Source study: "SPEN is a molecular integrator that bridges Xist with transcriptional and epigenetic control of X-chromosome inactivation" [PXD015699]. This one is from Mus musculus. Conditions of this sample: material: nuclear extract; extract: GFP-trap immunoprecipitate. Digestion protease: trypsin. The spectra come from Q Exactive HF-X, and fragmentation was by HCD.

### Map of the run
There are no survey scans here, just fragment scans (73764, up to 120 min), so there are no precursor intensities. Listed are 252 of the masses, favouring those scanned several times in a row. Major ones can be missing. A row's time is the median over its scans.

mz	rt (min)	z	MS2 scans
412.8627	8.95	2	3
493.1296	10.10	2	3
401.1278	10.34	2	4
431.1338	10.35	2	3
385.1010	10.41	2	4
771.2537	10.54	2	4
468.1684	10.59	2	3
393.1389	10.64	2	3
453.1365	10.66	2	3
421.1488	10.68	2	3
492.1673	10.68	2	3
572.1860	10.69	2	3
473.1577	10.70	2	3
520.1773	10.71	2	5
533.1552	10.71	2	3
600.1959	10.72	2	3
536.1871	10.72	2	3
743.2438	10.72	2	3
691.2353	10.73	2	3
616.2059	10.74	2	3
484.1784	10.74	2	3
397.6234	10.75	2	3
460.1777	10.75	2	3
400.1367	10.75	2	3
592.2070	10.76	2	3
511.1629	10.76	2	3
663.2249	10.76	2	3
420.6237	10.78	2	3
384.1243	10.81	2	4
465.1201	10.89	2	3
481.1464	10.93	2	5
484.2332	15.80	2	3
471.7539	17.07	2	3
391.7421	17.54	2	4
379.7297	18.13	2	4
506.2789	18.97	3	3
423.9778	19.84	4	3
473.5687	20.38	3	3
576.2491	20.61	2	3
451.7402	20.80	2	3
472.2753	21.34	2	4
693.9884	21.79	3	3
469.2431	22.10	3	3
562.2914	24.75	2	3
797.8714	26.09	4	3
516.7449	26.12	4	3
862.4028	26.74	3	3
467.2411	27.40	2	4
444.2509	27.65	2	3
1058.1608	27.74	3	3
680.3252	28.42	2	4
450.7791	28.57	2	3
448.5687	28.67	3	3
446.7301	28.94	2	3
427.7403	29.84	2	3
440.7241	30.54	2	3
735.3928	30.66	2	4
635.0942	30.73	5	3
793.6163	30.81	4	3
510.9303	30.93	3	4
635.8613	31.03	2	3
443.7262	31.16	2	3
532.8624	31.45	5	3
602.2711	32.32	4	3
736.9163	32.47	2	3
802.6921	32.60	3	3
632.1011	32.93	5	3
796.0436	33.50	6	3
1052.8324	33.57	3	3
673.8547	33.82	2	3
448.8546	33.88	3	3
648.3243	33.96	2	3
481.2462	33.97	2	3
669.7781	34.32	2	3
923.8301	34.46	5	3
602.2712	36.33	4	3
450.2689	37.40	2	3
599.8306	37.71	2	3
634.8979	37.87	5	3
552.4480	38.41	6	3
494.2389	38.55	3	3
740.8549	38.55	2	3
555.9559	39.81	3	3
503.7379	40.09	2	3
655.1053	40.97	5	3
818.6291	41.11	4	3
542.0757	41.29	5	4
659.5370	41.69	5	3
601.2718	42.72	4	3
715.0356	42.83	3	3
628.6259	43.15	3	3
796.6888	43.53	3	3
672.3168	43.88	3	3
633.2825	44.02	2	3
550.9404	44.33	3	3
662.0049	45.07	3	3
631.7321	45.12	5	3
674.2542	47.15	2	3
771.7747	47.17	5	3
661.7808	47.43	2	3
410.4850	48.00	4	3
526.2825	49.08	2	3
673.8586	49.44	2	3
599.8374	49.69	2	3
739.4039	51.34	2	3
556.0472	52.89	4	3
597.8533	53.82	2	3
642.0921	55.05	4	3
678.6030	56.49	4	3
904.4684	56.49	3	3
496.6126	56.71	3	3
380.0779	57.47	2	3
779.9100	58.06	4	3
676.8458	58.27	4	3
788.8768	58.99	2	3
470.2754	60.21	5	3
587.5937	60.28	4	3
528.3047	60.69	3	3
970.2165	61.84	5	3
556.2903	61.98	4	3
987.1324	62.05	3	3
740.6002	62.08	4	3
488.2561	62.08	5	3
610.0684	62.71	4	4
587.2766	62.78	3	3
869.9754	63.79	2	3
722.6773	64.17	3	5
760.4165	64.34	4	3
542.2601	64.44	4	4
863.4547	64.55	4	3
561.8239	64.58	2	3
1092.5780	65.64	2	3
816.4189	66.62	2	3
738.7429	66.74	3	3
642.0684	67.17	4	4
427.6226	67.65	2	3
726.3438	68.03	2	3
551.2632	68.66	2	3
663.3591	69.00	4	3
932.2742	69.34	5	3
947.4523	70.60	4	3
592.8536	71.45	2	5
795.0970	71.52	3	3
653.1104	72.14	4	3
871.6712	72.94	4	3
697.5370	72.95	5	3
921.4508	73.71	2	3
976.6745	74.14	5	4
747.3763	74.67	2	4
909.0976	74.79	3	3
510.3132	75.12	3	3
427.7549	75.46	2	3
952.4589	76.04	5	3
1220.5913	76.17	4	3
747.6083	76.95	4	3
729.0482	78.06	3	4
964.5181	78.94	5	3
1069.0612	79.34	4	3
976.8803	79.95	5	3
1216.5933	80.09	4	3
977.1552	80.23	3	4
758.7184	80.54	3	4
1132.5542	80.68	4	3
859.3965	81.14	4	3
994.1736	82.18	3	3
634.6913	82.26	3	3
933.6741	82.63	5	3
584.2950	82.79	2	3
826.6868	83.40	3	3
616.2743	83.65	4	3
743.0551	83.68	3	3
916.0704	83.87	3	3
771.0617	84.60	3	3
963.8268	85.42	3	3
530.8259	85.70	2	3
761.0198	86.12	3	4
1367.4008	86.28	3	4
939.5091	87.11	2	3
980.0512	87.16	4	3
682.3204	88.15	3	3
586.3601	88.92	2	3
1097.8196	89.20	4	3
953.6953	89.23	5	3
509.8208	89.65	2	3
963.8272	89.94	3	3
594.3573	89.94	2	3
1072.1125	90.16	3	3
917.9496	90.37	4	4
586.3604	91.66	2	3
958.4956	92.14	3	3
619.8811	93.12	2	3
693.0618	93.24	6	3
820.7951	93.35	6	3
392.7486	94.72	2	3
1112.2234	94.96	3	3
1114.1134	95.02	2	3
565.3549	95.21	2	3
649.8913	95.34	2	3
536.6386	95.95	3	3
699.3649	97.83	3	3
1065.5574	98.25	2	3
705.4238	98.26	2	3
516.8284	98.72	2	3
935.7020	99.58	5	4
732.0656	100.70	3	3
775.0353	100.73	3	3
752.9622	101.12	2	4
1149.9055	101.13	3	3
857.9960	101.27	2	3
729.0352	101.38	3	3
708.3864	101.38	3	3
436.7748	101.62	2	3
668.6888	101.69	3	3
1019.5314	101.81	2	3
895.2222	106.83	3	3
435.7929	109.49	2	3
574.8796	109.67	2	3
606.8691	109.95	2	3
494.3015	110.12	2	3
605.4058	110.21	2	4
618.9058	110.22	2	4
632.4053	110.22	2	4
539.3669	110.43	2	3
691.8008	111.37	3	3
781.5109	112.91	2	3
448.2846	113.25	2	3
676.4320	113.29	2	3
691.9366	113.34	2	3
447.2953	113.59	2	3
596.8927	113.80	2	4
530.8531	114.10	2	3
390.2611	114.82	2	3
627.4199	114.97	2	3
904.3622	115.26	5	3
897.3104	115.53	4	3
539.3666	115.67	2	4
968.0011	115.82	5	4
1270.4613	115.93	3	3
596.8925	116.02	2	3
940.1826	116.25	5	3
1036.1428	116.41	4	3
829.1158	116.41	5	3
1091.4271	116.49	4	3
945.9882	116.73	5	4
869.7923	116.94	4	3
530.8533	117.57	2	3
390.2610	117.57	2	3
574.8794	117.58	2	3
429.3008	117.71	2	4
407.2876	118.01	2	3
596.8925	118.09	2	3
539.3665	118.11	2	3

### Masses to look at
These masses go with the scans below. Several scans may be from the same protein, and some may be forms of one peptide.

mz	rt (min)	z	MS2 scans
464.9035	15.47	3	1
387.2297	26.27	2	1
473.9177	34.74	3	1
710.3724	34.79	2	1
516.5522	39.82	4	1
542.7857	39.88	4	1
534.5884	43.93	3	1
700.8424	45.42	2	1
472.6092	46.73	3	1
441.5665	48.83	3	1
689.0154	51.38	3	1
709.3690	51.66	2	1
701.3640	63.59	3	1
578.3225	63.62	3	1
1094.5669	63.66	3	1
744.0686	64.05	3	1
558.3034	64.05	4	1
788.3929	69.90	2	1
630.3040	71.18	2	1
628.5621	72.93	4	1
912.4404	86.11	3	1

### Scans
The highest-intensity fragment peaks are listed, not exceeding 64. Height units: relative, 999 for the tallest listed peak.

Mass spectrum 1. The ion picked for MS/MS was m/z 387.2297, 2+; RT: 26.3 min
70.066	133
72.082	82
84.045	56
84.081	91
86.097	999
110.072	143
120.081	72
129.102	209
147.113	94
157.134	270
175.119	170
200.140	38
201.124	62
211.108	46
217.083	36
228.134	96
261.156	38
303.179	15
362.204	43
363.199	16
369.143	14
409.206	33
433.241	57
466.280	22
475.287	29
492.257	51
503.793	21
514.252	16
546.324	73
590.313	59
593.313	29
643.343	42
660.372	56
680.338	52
Best hit: LNLANTK (prob. 0.99)
Fragment ions: 147.11 (y1); 362.20 (y3); 433.24 (y4); 546.32 (y5); 660.37 (y6); 228.13 (b2); 129.10 (y1-H2O); 643.34 (y6-NH3); 211.11 (b2-NH3); 200.14 (a2); 84.08 (imm(K-NH3)); 86.10 (imm(L/I))

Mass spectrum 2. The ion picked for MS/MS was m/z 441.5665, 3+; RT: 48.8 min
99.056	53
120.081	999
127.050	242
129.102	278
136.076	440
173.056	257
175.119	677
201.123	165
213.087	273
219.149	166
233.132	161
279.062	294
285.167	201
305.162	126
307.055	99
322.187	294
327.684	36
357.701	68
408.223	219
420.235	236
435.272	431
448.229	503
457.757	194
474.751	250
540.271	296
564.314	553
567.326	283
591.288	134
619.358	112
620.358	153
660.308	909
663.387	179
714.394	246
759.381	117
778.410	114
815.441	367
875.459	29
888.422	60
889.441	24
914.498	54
Best hit: RQYPDVEIFR (prob. 0.99)
Fragment ions: 175.12 (y1); 322.19 (y2); 435.27 (y3); 564.31 (y4); 663.39 (y5); 778.41 (y6); 875.46 (y7); 285.17 (b2); 448.23 (b3); 660.31 (b5); 759.38 (b6); 888.42 (b7); 305.16 (y2-NH3); 420.24 (a3); 213.09 (int(PD)); 120.08 (imm(F)); 136.08 (imm(Y))

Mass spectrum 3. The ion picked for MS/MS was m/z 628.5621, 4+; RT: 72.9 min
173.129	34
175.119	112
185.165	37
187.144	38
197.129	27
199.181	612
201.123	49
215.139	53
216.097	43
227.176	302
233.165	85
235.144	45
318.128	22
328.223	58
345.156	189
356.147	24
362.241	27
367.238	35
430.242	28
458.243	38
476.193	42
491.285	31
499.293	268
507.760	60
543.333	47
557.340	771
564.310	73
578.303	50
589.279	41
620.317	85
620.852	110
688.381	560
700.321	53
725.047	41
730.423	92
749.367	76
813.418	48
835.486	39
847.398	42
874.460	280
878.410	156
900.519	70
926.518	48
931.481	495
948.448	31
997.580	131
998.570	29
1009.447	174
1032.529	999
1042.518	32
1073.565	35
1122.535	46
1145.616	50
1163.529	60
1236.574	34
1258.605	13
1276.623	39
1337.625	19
Best hit: LLEDRVAEFTTNLMEEEEKSK (prob. 0.99)
Fragment ions: 362.24 (y3); 491.29 (y4); 620.32 (y5); 749.37 (y6); 878.41 (y7); 1009.45 (y8); 1122.54 (y9); 1236.57 (y10); 1337.63 (y11); 227.18 (b2); 1073.57 (b9); 199.18 (a2); 328.22 (a3)

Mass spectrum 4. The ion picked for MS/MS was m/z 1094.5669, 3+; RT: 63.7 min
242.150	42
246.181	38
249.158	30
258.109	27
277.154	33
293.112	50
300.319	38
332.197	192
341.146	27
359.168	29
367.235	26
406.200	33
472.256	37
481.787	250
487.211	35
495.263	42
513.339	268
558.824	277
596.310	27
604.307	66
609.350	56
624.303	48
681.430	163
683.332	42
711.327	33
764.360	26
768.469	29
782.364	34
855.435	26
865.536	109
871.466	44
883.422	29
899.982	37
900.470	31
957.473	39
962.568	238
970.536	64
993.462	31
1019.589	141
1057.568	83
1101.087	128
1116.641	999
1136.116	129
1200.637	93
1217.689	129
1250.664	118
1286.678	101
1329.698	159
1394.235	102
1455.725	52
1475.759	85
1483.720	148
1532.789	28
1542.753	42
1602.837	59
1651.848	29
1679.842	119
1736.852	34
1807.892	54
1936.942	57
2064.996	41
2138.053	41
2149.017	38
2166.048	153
Best hit: AFLYESATQASGRTPVGAEQTPGPPSPAPGLVK (prob. 0.99)
Fragment ions: 246.18 (y2); 513.34 (y5); 681.43 (y7); 768.47 (y8); 962.57 (y10); 481.79 (y10++); 1019.59 (y11); 1116.64 (y12); 558.82 (y12++); 1217.69 (y13); 609.35 (y13++); 1602.84 (y17); 899.98 (y19++); 1136.12 (y24++); 1250.66 (y26++); 1329.70 (y28++); 1475.76 (y30++); 332.20 (b3); 495.26 (b4); 624.30 (b5); 883.42 (b8); 1483.72 (b14); 1679.84 (b16); 1736.85 (b17); 1807.89 (b18); 1936.94 (b19); 2065.00 (b20); 2166.05 (b21); 764.36 (b7-H2O); 993.46 (b9-H2O); 683.33 (b13-NH3++); 2149.02 (b21-NH3); 596.31 (a5); 1455.73 (a14); 1651.85 (a16); 2138.05 (a21); 249.16 (int(LY-CO)); 258.11 (int(EQ)); 277.15 (int(LY)); 293.11 (int(YE)); 367.24 (int(PGLV)); 406.20 (int(LYE))

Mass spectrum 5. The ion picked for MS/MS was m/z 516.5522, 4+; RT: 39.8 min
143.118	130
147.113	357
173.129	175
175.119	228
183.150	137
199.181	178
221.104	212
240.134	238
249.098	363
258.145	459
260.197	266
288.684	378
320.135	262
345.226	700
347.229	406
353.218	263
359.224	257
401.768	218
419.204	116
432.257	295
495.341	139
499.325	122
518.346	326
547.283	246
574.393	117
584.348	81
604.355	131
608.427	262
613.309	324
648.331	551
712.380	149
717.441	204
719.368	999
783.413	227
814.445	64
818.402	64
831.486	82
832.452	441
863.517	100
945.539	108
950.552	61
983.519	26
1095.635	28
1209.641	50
Best hit: KRPLIVFDGSSTSTSIKVK (prob. 0.90)
Fragment ions: 147.11 (y1); 574.39 (y5); 863.52 (y8); 950.55 (y9); 1209.64 (y12); 495.34 (b4); 608.43 (b5); 1095.64 (b10-H2O)
Looks chimeric with: HGKAPILIATDVASR (3+), giving 175.12 (y1); 432.26 (y4); 547.28 (y5); 604.36 (b6); 648.33 (y6); 717.44 (b7); 719.37 (y7); 832.45 (y8); 945.54 (y9)

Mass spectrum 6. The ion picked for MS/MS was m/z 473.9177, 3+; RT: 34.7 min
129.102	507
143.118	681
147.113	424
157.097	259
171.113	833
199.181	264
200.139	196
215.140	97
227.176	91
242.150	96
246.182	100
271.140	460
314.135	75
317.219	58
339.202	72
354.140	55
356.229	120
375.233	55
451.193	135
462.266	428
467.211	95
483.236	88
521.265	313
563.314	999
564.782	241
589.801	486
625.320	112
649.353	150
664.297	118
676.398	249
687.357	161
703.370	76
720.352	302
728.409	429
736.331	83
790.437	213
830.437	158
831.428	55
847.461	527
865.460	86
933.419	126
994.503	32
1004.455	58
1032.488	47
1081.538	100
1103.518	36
Best hit: VAAPSEHPWQAVK (prob. 0.99)
Fragment ions: 147.11 (y1); 246.18 (y2); 317.22 (y3); 728.41 (y6); 865.46 (y7); 994.50 (y8); 1081.54 (y9); 589.80 (y10++); 625.32 (y11++); 171.11 (b2); 242.15 (b3); 339.20 (b4); 1103.52 (b10); 129.10 (y1-H2O); 143.12 (a2); 314.14 (int(PSE)); 354.14 (int(SEH)); 451.19 (int(PSEH)); 483.24 (int(PWQA))
Looks chimeric with: VGNLTSLSR (2+), giving 157.10 (b2); 271.14 (b3); 375.23 (y3); 462.27 (y4); 563.31 (y5); 676.40 (y6); 790.44 (y7); 847.46 (y8)

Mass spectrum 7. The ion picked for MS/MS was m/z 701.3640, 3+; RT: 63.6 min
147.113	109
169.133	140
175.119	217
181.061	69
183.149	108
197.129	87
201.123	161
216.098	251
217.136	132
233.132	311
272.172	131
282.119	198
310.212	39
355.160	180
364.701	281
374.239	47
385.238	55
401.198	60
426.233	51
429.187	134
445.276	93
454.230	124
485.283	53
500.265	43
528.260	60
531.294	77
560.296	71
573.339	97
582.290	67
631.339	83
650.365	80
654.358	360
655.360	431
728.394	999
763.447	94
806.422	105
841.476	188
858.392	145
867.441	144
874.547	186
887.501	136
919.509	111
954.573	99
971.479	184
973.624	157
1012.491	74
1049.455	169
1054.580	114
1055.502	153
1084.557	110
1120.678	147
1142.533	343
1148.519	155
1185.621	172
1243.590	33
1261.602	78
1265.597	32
Best hit: EKENSEGAFGVLLPADAVQK (prob. 0.90)
Fragment ions: 147.11 (y1); 374.24 (y3); 445.28 (y4); 631.34 (y6); 728.39 (y7); 364.70 (y7++); 841.48 (y8); 1049.46 (b10); 1148.52 (b11); 1261.60 (b12); 1243.59 (b12-H2O); 355.16 (int(PADA)); 454.23 (int(PADAV)); 582.29 (int(PADAVQ))

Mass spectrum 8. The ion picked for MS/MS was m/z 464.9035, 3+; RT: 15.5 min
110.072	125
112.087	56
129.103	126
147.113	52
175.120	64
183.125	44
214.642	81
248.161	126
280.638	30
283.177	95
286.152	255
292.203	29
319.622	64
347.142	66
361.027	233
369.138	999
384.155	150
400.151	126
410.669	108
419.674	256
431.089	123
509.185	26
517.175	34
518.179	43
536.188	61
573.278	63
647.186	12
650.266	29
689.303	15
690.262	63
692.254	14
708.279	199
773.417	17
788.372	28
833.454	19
Best hit: REHHEVKNDTK (prob. 0.99)
Fragment ions: 147.11 (y1); 248.16 (y2); 286.15 (b2); 280.64 (b4++); 788.37 (b6); 573.28 (b9++); 129.10 (y1-H2O); 110.07 (imm(H)); 112.09 (imm(R-NH3))

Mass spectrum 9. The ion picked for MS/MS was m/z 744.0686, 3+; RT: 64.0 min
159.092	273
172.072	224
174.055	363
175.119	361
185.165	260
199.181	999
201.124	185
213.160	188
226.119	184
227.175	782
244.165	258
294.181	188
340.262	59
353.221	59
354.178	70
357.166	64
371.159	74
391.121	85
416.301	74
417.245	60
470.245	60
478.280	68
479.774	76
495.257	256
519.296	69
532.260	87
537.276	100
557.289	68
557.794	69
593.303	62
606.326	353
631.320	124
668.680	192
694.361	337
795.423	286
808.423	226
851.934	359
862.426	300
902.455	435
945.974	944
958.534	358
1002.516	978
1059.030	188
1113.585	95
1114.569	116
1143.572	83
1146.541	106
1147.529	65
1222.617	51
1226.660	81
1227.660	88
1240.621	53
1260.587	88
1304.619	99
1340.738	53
Best hit: LLLSTSLDAKDELEERLER (prob. 0.99)
Fragment ions: 175.12 (y1); 417.25 (y3); 537.28 (y8++); 694.36 (y11++); 808.42 (y13++); 851.93 (y14++); 902.46 (y15++); 945.97 (y16++); 1002.52 (y17++); 668.68 (y17+++); 227.18 (b2); 340.26 (b3); 199.18 (a2); 201.12 (int(LS))

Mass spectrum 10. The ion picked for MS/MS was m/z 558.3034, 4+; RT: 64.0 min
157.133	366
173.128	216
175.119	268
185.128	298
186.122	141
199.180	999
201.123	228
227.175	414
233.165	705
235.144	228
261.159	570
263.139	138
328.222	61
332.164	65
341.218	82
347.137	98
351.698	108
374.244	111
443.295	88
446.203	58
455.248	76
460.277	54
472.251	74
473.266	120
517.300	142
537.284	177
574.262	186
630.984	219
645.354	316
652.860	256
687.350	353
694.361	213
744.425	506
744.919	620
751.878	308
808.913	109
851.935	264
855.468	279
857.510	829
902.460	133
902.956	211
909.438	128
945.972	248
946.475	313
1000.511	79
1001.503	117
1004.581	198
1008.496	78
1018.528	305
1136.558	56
Same neutral mass as scan 9, at another charge and at about the same time. Recurring here: scan 9's b2, y1, y8++, y11++, y14++, y15++ and y16++.
Best hit: LLLSTSLDAKDELEERLER (prob. 0.99)
Fragment ions: 175.12 (y1); 351.70 (y5++); 537.28 (y8++); 694.36 (y11++); 751.88 (y12++); 851.94 (y14++); 902.46 (y15++); 945.97 (y16++); 630.98 (y16+++); 227.18 (b2); 199.18 (a2); 902.96 (y15++ iso1); 946.48 (y16++ iso1)

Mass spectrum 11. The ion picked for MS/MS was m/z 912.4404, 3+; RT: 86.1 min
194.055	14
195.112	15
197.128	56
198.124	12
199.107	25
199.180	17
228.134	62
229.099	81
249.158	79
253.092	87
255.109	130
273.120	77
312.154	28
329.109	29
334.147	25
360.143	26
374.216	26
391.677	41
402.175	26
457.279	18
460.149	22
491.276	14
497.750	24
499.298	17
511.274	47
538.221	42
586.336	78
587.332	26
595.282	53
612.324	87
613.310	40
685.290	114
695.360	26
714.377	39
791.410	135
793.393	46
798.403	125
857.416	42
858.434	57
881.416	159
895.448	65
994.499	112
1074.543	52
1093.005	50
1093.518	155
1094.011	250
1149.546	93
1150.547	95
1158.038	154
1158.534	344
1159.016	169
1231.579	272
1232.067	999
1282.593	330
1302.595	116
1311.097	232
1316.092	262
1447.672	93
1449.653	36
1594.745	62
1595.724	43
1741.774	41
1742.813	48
Best hit: HDVGEFPVLFFGSNDYLWTHQAR (prob. 0.99)
Fragment ions: 374.22 (y3); 511.27 (y4); 612.32 (y5); 798.40 (y6); 1074.54 (y8); 595.28 (y9++); 1447.67 (y12); 1594.75 (y13); 1741.77 (y14); 253.09 (b2); 538.22 (b5); 685.29 (b6); 391.68 (b7++); 881.42 (b8); 994.50 (b9); 497.75 (b9++); 334.15 (b3-H2O)

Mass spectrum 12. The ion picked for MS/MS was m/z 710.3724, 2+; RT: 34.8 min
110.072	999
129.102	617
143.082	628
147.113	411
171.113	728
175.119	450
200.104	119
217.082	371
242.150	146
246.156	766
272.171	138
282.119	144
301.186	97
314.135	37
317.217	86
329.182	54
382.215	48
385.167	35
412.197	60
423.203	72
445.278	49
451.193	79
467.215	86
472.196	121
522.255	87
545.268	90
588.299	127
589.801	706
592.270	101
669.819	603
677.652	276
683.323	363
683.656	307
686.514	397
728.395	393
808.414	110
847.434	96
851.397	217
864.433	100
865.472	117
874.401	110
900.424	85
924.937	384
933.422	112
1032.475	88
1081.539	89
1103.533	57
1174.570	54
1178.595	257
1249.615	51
The same neutral mass as scan 6, at another charge and at about the same time. The peaks in common include that scan's b2, b3, b10, y1, y3, y7, y9 and y10++.
Best hit: VAAPSEHPWQAVK (prob. 0.99)
Fragment ions: 147.11 (y1); 317.22 (y3); 445.28 (y4); 865.47 (y7); 1081.54 (y9); 1178.60 (y10); 589.80 (y10++); 1249.62 (y11); 171.11 (b2); 242.15 (b3); 1103.53 (b10); 1174.57 (b11); 129.10 (y1-H2O); 314.14 (int(PSE)); 412.20 (int(PWQ)); 451.19 (int(PSEH)); 110.07 (imm(H))

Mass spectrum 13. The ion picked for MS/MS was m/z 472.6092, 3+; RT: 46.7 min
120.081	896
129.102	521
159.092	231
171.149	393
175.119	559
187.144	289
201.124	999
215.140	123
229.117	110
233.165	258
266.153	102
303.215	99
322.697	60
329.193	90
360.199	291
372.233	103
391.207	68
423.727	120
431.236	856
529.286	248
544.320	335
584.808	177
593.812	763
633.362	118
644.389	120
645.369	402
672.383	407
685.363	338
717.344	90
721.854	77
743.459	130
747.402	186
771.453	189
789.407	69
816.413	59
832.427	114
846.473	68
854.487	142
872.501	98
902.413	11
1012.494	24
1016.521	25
Best hit: FSRLPAVTLAANR (prob. 0.99)
Fragment ions: 175.12 (y1); 360.20 (y3); 431.24 (y4); 544.32 (y5); 645.37 (y6); 391.21 (b3); 672.38 (b6); 771.45 (b7); 872.50 (b8); 854.49 (b8-H2O); 644.39 (a6); 743.46 (a7); 187.14 (int(TL-CO)); 201.12 (int(VT)); 215.14 (int(TL)); 120.08 (imm(F))

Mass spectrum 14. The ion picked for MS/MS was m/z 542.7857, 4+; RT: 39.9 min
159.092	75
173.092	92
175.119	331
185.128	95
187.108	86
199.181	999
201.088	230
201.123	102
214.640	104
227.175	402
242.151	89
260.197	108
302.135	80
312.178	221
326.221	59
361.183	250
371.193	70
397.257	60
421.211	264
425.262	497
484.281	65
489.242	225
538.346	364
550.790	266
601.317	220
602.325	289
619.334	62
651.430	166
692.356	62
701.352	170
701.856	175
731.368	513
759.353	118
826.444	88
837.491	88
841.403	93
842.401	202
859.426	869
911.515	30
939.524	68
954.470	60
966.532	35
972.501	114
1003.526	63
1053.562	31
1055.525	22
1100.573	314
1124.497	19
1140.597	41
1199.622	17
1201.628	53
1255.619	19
Best hit: KEDLTKDTPSSEGELLIHR (prob. 0.99)
Fragment ions: 175.12 (y1); 312.18 (y2); 425.26 (y3); 538.35 (y4); 651.43 (y5); 326.22 (y5++); 837.49 (y7); 966.53 (y8); 1053.56 (y9); 1140.60 (y10); 619.33 (y11++); 759.35 (b14++)
Looks chimeric with: ILAETPDSFEKHIK (3+), giving 227.18 (b2); 260.20 (y2); 397.26 (y3); 1003.53 (y8); 1100.57 (y9); 1201.63 (y10)

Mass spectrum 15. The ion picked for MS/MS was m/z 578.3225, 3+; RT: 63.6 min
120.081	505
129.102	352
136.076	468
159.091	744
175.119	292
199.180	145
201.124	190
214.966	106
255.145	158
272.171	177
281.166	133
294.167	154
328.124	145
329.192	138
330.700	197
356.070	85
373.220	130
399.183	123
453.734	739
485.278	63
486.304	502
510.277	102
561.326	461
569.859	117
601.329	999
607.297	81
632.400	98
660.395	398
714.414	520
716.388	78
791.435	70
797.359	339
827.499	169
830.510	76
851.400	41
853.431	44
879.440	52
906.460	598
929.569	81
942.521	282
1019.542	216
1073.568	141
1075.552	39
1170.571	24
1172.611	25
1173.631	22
Best hit: HRPAVVMDLIDLTPR (prob. 0.99)
Fragment ions: 175.12 (y1); 272.17 (y2); 373.22 (y3); 486.30 (y4); 601.33 (y5); 714.41 (y6); 827.50 (y7); 942.52 (y8); 1073.57 (y9); 294.17 (b2); 561.33 (b5); 281.17 (b5++); 660.40 (b6); 330.70 (b6++); 791.44 (b7); 906.46 (b8); 453.73 (b8++); 1019.54 (b9); 510.28 (b9++); 255.15 (y2-NH3); 632.40 (a6)

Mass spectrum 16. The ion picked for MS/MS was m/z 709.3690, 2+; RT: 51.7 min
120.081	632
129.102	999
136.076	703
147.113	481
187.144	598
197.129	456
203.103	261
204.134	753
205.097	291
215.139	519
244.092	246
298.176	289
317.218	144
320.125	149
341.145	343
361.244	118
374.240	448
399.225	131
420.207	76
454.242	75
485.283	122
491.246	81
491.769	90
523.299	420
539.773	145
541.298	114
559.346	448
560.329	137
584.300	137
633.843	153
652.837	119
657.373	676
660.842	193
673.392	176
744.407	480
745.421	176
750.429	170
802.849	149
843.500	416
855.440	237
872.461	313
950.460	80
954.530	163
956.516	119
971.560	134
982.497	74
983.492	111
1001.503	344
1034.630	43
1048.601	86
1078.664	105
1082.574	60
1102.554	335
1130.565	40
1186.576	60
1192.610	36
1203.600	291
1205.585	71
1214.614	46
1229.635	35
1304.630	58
Best hit: LTTTEQSPWGLGK (prob. 0.99)
Fragment ions: 147.11 (y1); 204.13 (y2); 317.22 (y3); 374.24 (y4); 657.37 (y6); 744.41 (y7); 872.46 (y8); 1001.50 (y9); 1102.55 (y10); 1203.60 (y11); 652.84 (y12++); 215.14 (b2); 1214.61 (b11); 129.10 (y1-H2O); 855.44 (y8-NH3); 983.49 (y9-H2O); 1186.58 (y11-NH3); 197.13 (b2-H2O); 298.18 (b3-H2O); 399.23 (b4-H2O); 187.14 (a2); 203.10 (int(TT)); 454.24 (int(PWGL))

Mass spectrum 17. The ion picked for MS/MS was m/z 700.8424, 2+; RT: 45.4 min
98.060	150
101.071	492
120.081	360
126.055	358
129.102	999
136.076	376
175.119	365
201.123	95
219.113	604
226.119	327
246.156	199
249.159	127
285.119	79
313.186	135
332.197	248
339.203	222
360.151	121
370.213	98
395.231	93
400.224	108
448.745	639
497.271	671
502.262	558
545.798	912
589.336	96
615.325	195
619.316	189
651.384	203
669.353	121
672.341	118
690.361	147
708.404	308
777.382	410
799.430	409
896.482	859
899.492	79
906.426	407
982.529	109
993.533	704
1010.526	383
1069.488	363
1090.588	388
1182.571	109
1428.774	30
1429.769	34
Best hit: AFLYESATQASGR (prob. 0.99)
Fragment ions: 175.12 (y1); 619.32 (y6); 777.38 (y8); 906.43 (y9); 1069.49 (y10); 1182.57 (y11); 219.11 (b2); 332.20 (b3); 672.34 (y7-H2O); 101.07 (imm(Q)); 120.08 (imm(F)); 136.08 (imm(Y))

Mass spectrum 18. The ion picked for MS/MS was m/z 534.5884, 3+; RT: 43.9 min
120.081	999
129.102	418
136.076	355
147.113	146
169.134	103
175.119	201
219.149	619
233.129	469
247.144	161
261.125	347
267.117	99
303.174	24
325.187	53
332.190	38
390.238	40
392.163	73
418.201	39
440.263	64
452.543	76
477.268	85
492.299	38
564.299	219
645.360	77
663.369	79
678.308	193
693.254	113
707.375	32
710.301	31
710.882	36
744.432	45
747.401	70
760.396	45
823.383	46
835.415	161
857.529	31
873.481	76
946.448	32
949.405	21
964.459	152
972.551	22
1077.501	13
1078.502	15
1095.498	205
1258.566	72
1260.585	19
Best hit: VFPYMEGDVSSKDK (prob. 0.99)
Fragment ions: 147.11 (y1); 390.24 (y3); 477.27 (y4); 564.30 (y5); 663.37 (y6); 332.19 (y6++); 835.42 (y8); 964.46 (y9); 1095.50 (y10); 1258.57 (y11); 678.31 (y12++); 452.54 (y12+++); 247.14 (b2); 129.10 (y1-H2O); 645.36 (y6-H2O); 946.45 (y9-H2O); 219.15 (a2); 233.13 (int(PY-CO)); 261.13 (int(PY)); 392.16 (int(PYM)); 693.25 (int(PYMEGD)); 120.08 (imm(F)); 136.08 (imm(Y))

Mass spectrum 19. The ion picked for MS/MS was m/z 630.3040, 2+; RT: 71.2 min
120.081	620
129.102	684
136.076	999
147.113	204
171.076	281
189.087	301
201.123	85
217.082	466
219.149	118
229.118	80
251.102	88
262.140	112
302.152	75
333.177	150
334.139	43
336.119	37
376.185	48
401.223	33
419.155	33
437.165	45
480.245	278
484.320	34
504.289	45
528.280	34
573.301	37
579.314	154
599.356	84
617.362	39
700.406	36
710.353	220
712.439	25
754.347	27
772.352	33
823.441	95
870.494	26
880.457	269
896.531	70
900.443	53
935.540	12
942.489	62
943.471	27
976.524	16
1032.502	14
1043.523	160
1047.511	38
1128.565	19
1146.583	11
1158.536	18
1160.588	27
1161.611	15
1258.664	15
Best hit: TDYGLMVFADK (prob. 0.99)
Fragment ions: 147.11 (y1); 262.14 (y2); 333.18 (y3); 480.25 (y4); 579.31 (y5); 710.35 (y6); 823.44 (y7); 880.46 (y8); 1043.52 (y9); 217.08 (b2); 437.17 (b4); 129.10 (y1-H2O); 419.16 (b4-H2O); 189.09 (a2); 302.15 (int(GLM)); 334.14 (int(FAD)); 336.12 (int(DYG)); 401.22 (int(GLMV)); 120.08 (imm(F)); 136.08 (imm(Y))

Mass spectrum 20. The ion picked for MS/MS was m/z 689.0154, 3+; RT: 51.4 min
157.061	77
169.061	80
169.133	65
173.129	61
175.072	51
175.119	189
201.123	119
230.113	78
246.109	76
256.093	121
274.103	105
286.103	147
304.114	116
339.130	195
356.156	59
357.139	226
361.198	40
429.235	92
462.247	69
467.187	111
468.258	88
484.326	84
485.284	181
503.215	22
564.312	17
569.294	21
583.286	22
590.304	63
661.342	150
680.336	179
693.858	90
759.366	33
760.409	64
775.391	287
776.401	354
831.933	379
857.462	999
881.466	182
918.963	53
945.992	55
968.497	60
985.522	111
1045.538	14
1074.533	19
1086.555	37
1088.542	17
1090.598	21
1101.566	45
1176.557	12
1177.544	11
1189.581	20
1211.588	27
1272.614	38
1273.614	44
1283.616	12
Best hit: SSEVLYERPQPVPSFSSR (prob. 0.99)
Fragment ions: 175.12 (y1); 583.29 (y5); 680.34 (y6); 1101.57 (y10); 693.86 (y12++); 775.39 (y13++); 831.93 (y14++); 881.47 (y15++); 945.99 (y16++); 175.07 (b2); 304.11 (b3); 1189.58 (b10); 157.06 (b2-H2O); 286.10 (b3-H2O); 429.24 (int(SEVL))

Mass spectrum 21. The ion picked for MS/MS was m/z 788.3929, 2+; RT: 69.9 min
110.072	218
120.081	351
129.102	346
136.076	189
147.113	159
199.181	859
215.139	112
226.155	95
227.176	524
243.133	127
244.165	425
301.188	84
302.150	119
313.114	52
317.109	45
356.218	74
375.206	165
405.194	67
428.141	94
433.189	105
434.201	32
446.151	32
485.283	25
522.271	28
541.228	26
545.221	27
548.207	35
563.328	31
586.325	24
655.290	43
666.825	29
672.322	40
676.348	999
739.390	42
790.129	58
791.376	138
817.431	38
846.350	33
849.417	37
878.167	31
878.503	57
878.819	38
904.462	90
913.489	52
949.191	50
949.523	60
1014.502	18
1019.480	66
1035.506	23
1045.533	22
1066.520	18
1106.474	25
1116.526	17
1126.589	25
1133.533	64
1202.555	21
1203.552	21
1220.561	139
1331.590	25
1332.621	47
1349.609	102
Best hit: LLESNDLDPGFMPK (prob. 0.99)
Fragment ions: 147.11 (y1); 244.17 (y2); 375.21 (y3); 522.27 (y4); 676.35 (y6); 791.38 (y7); 904.46 (y8); 1019.48 (y9); 1133.53 (y10); 1220.56 (y11); 1349.61 (y12); 227.18 (b2); 356.22 (b3); 672.32 (b6); 1332.62 (b12); 129.10 (y1-H2O); 226.16 (y2-H2O); 1202.56 (y11-H2O); 1331.59 (y12-H2O); 655.29 (b6-NH3); 199.18 (a2); 215.14 (int(LE-CO)); 243.13 (int(LE)); 302.15 (int(PGF)); 317.11 (int(SND)); 433.19 (int(PGFM)); 446.15 (int(ESND)); 120.08 (imm(F)); 1203.55 (y11-H2O iso1)

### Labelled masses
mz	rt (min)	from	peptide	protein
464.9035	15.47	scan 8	REHHEVKNDTK	Ashwin (Q922M7)
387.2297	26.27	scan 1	LNLANTK	Ints3
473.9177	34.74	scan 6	VAAPSEHPWQAVK	Nsd1
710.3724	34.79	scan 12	VAAPSEHPWQAVK	Nsd1
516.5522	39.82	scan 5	KRPLIVFDGSSTSTSIKVK	Ashwin (Q922M7)
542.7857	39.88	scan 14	KEDLTKDTPSSEGELLIHR	Nsd1
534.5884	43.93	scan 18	VFPYMEGDVSSKDK	Nsd1
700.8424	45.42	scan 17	AFLYESATQASGR	Nsd1
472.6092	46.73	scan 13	FSRLPAVTLAANR	Nsd1
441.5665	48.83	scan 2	RQYPDVEIFR	Nsd1
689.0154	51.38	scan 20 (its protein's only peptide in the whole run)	SSEVLYERPQPVPSFSSR	Ccdc120 (rests on one peptide)
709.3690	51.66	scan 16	LTTTEQSPWGLGK	Nsd1
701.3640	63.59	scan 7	EKENSEGAFGVLLPADAVQK	Nsd1
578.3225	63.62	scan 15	HRPAVVMDLIDLTPR	Nsd1
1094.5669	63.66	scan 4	AFLYESATQASGRTPVGAEQTPGPPSPAPGLVK	Nsd1
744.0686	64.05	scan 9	LLLSTSLDAKDELEERLER	Ints3
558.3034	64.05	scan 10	LLLSTSLDAKDELEERLER	Ints3
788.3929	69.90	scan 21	LLESNDLDPGFMPK	Nsd1
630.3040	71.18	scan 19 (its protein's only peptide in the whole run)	TDYGLMVFADK	Ercc2 (rests on one peptide)
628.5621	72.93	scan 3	LLEDRVAEFTTNLMEEEEKSK	Myh9
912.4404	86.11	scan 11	HDVGEFPVLFFGSNDYLWTHQAR	Nsd1

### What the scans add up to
- Scans 1, 9 and 10: 2 peptides of Integrator complex subunit 3 (Ints3, Q7TPD0). These scans cover residues 35-53 and 931-937 of its 1041 residues.
- Scans 2, 4, 6, 7, 11, 12, 13, 14, 15, 16, 17, 18 and 21: 12 peptides of Histone-lysine N-methyltransferase, H3 lysine-36 specific (Nsd1, O88491). These scans cover residues 952-964, 1077-1096, 1310-1323, 1386-1404, 1687-1723, 1837-1846, 2348-2362, 2417-2429, 2444-2476 and 2510-2522 of its 2588 residues.
- Scans 5 and 8: 2 peptides of Ashwin (Q922M7). These scans cover residues 78-88 and 98-116 of its 232 residues.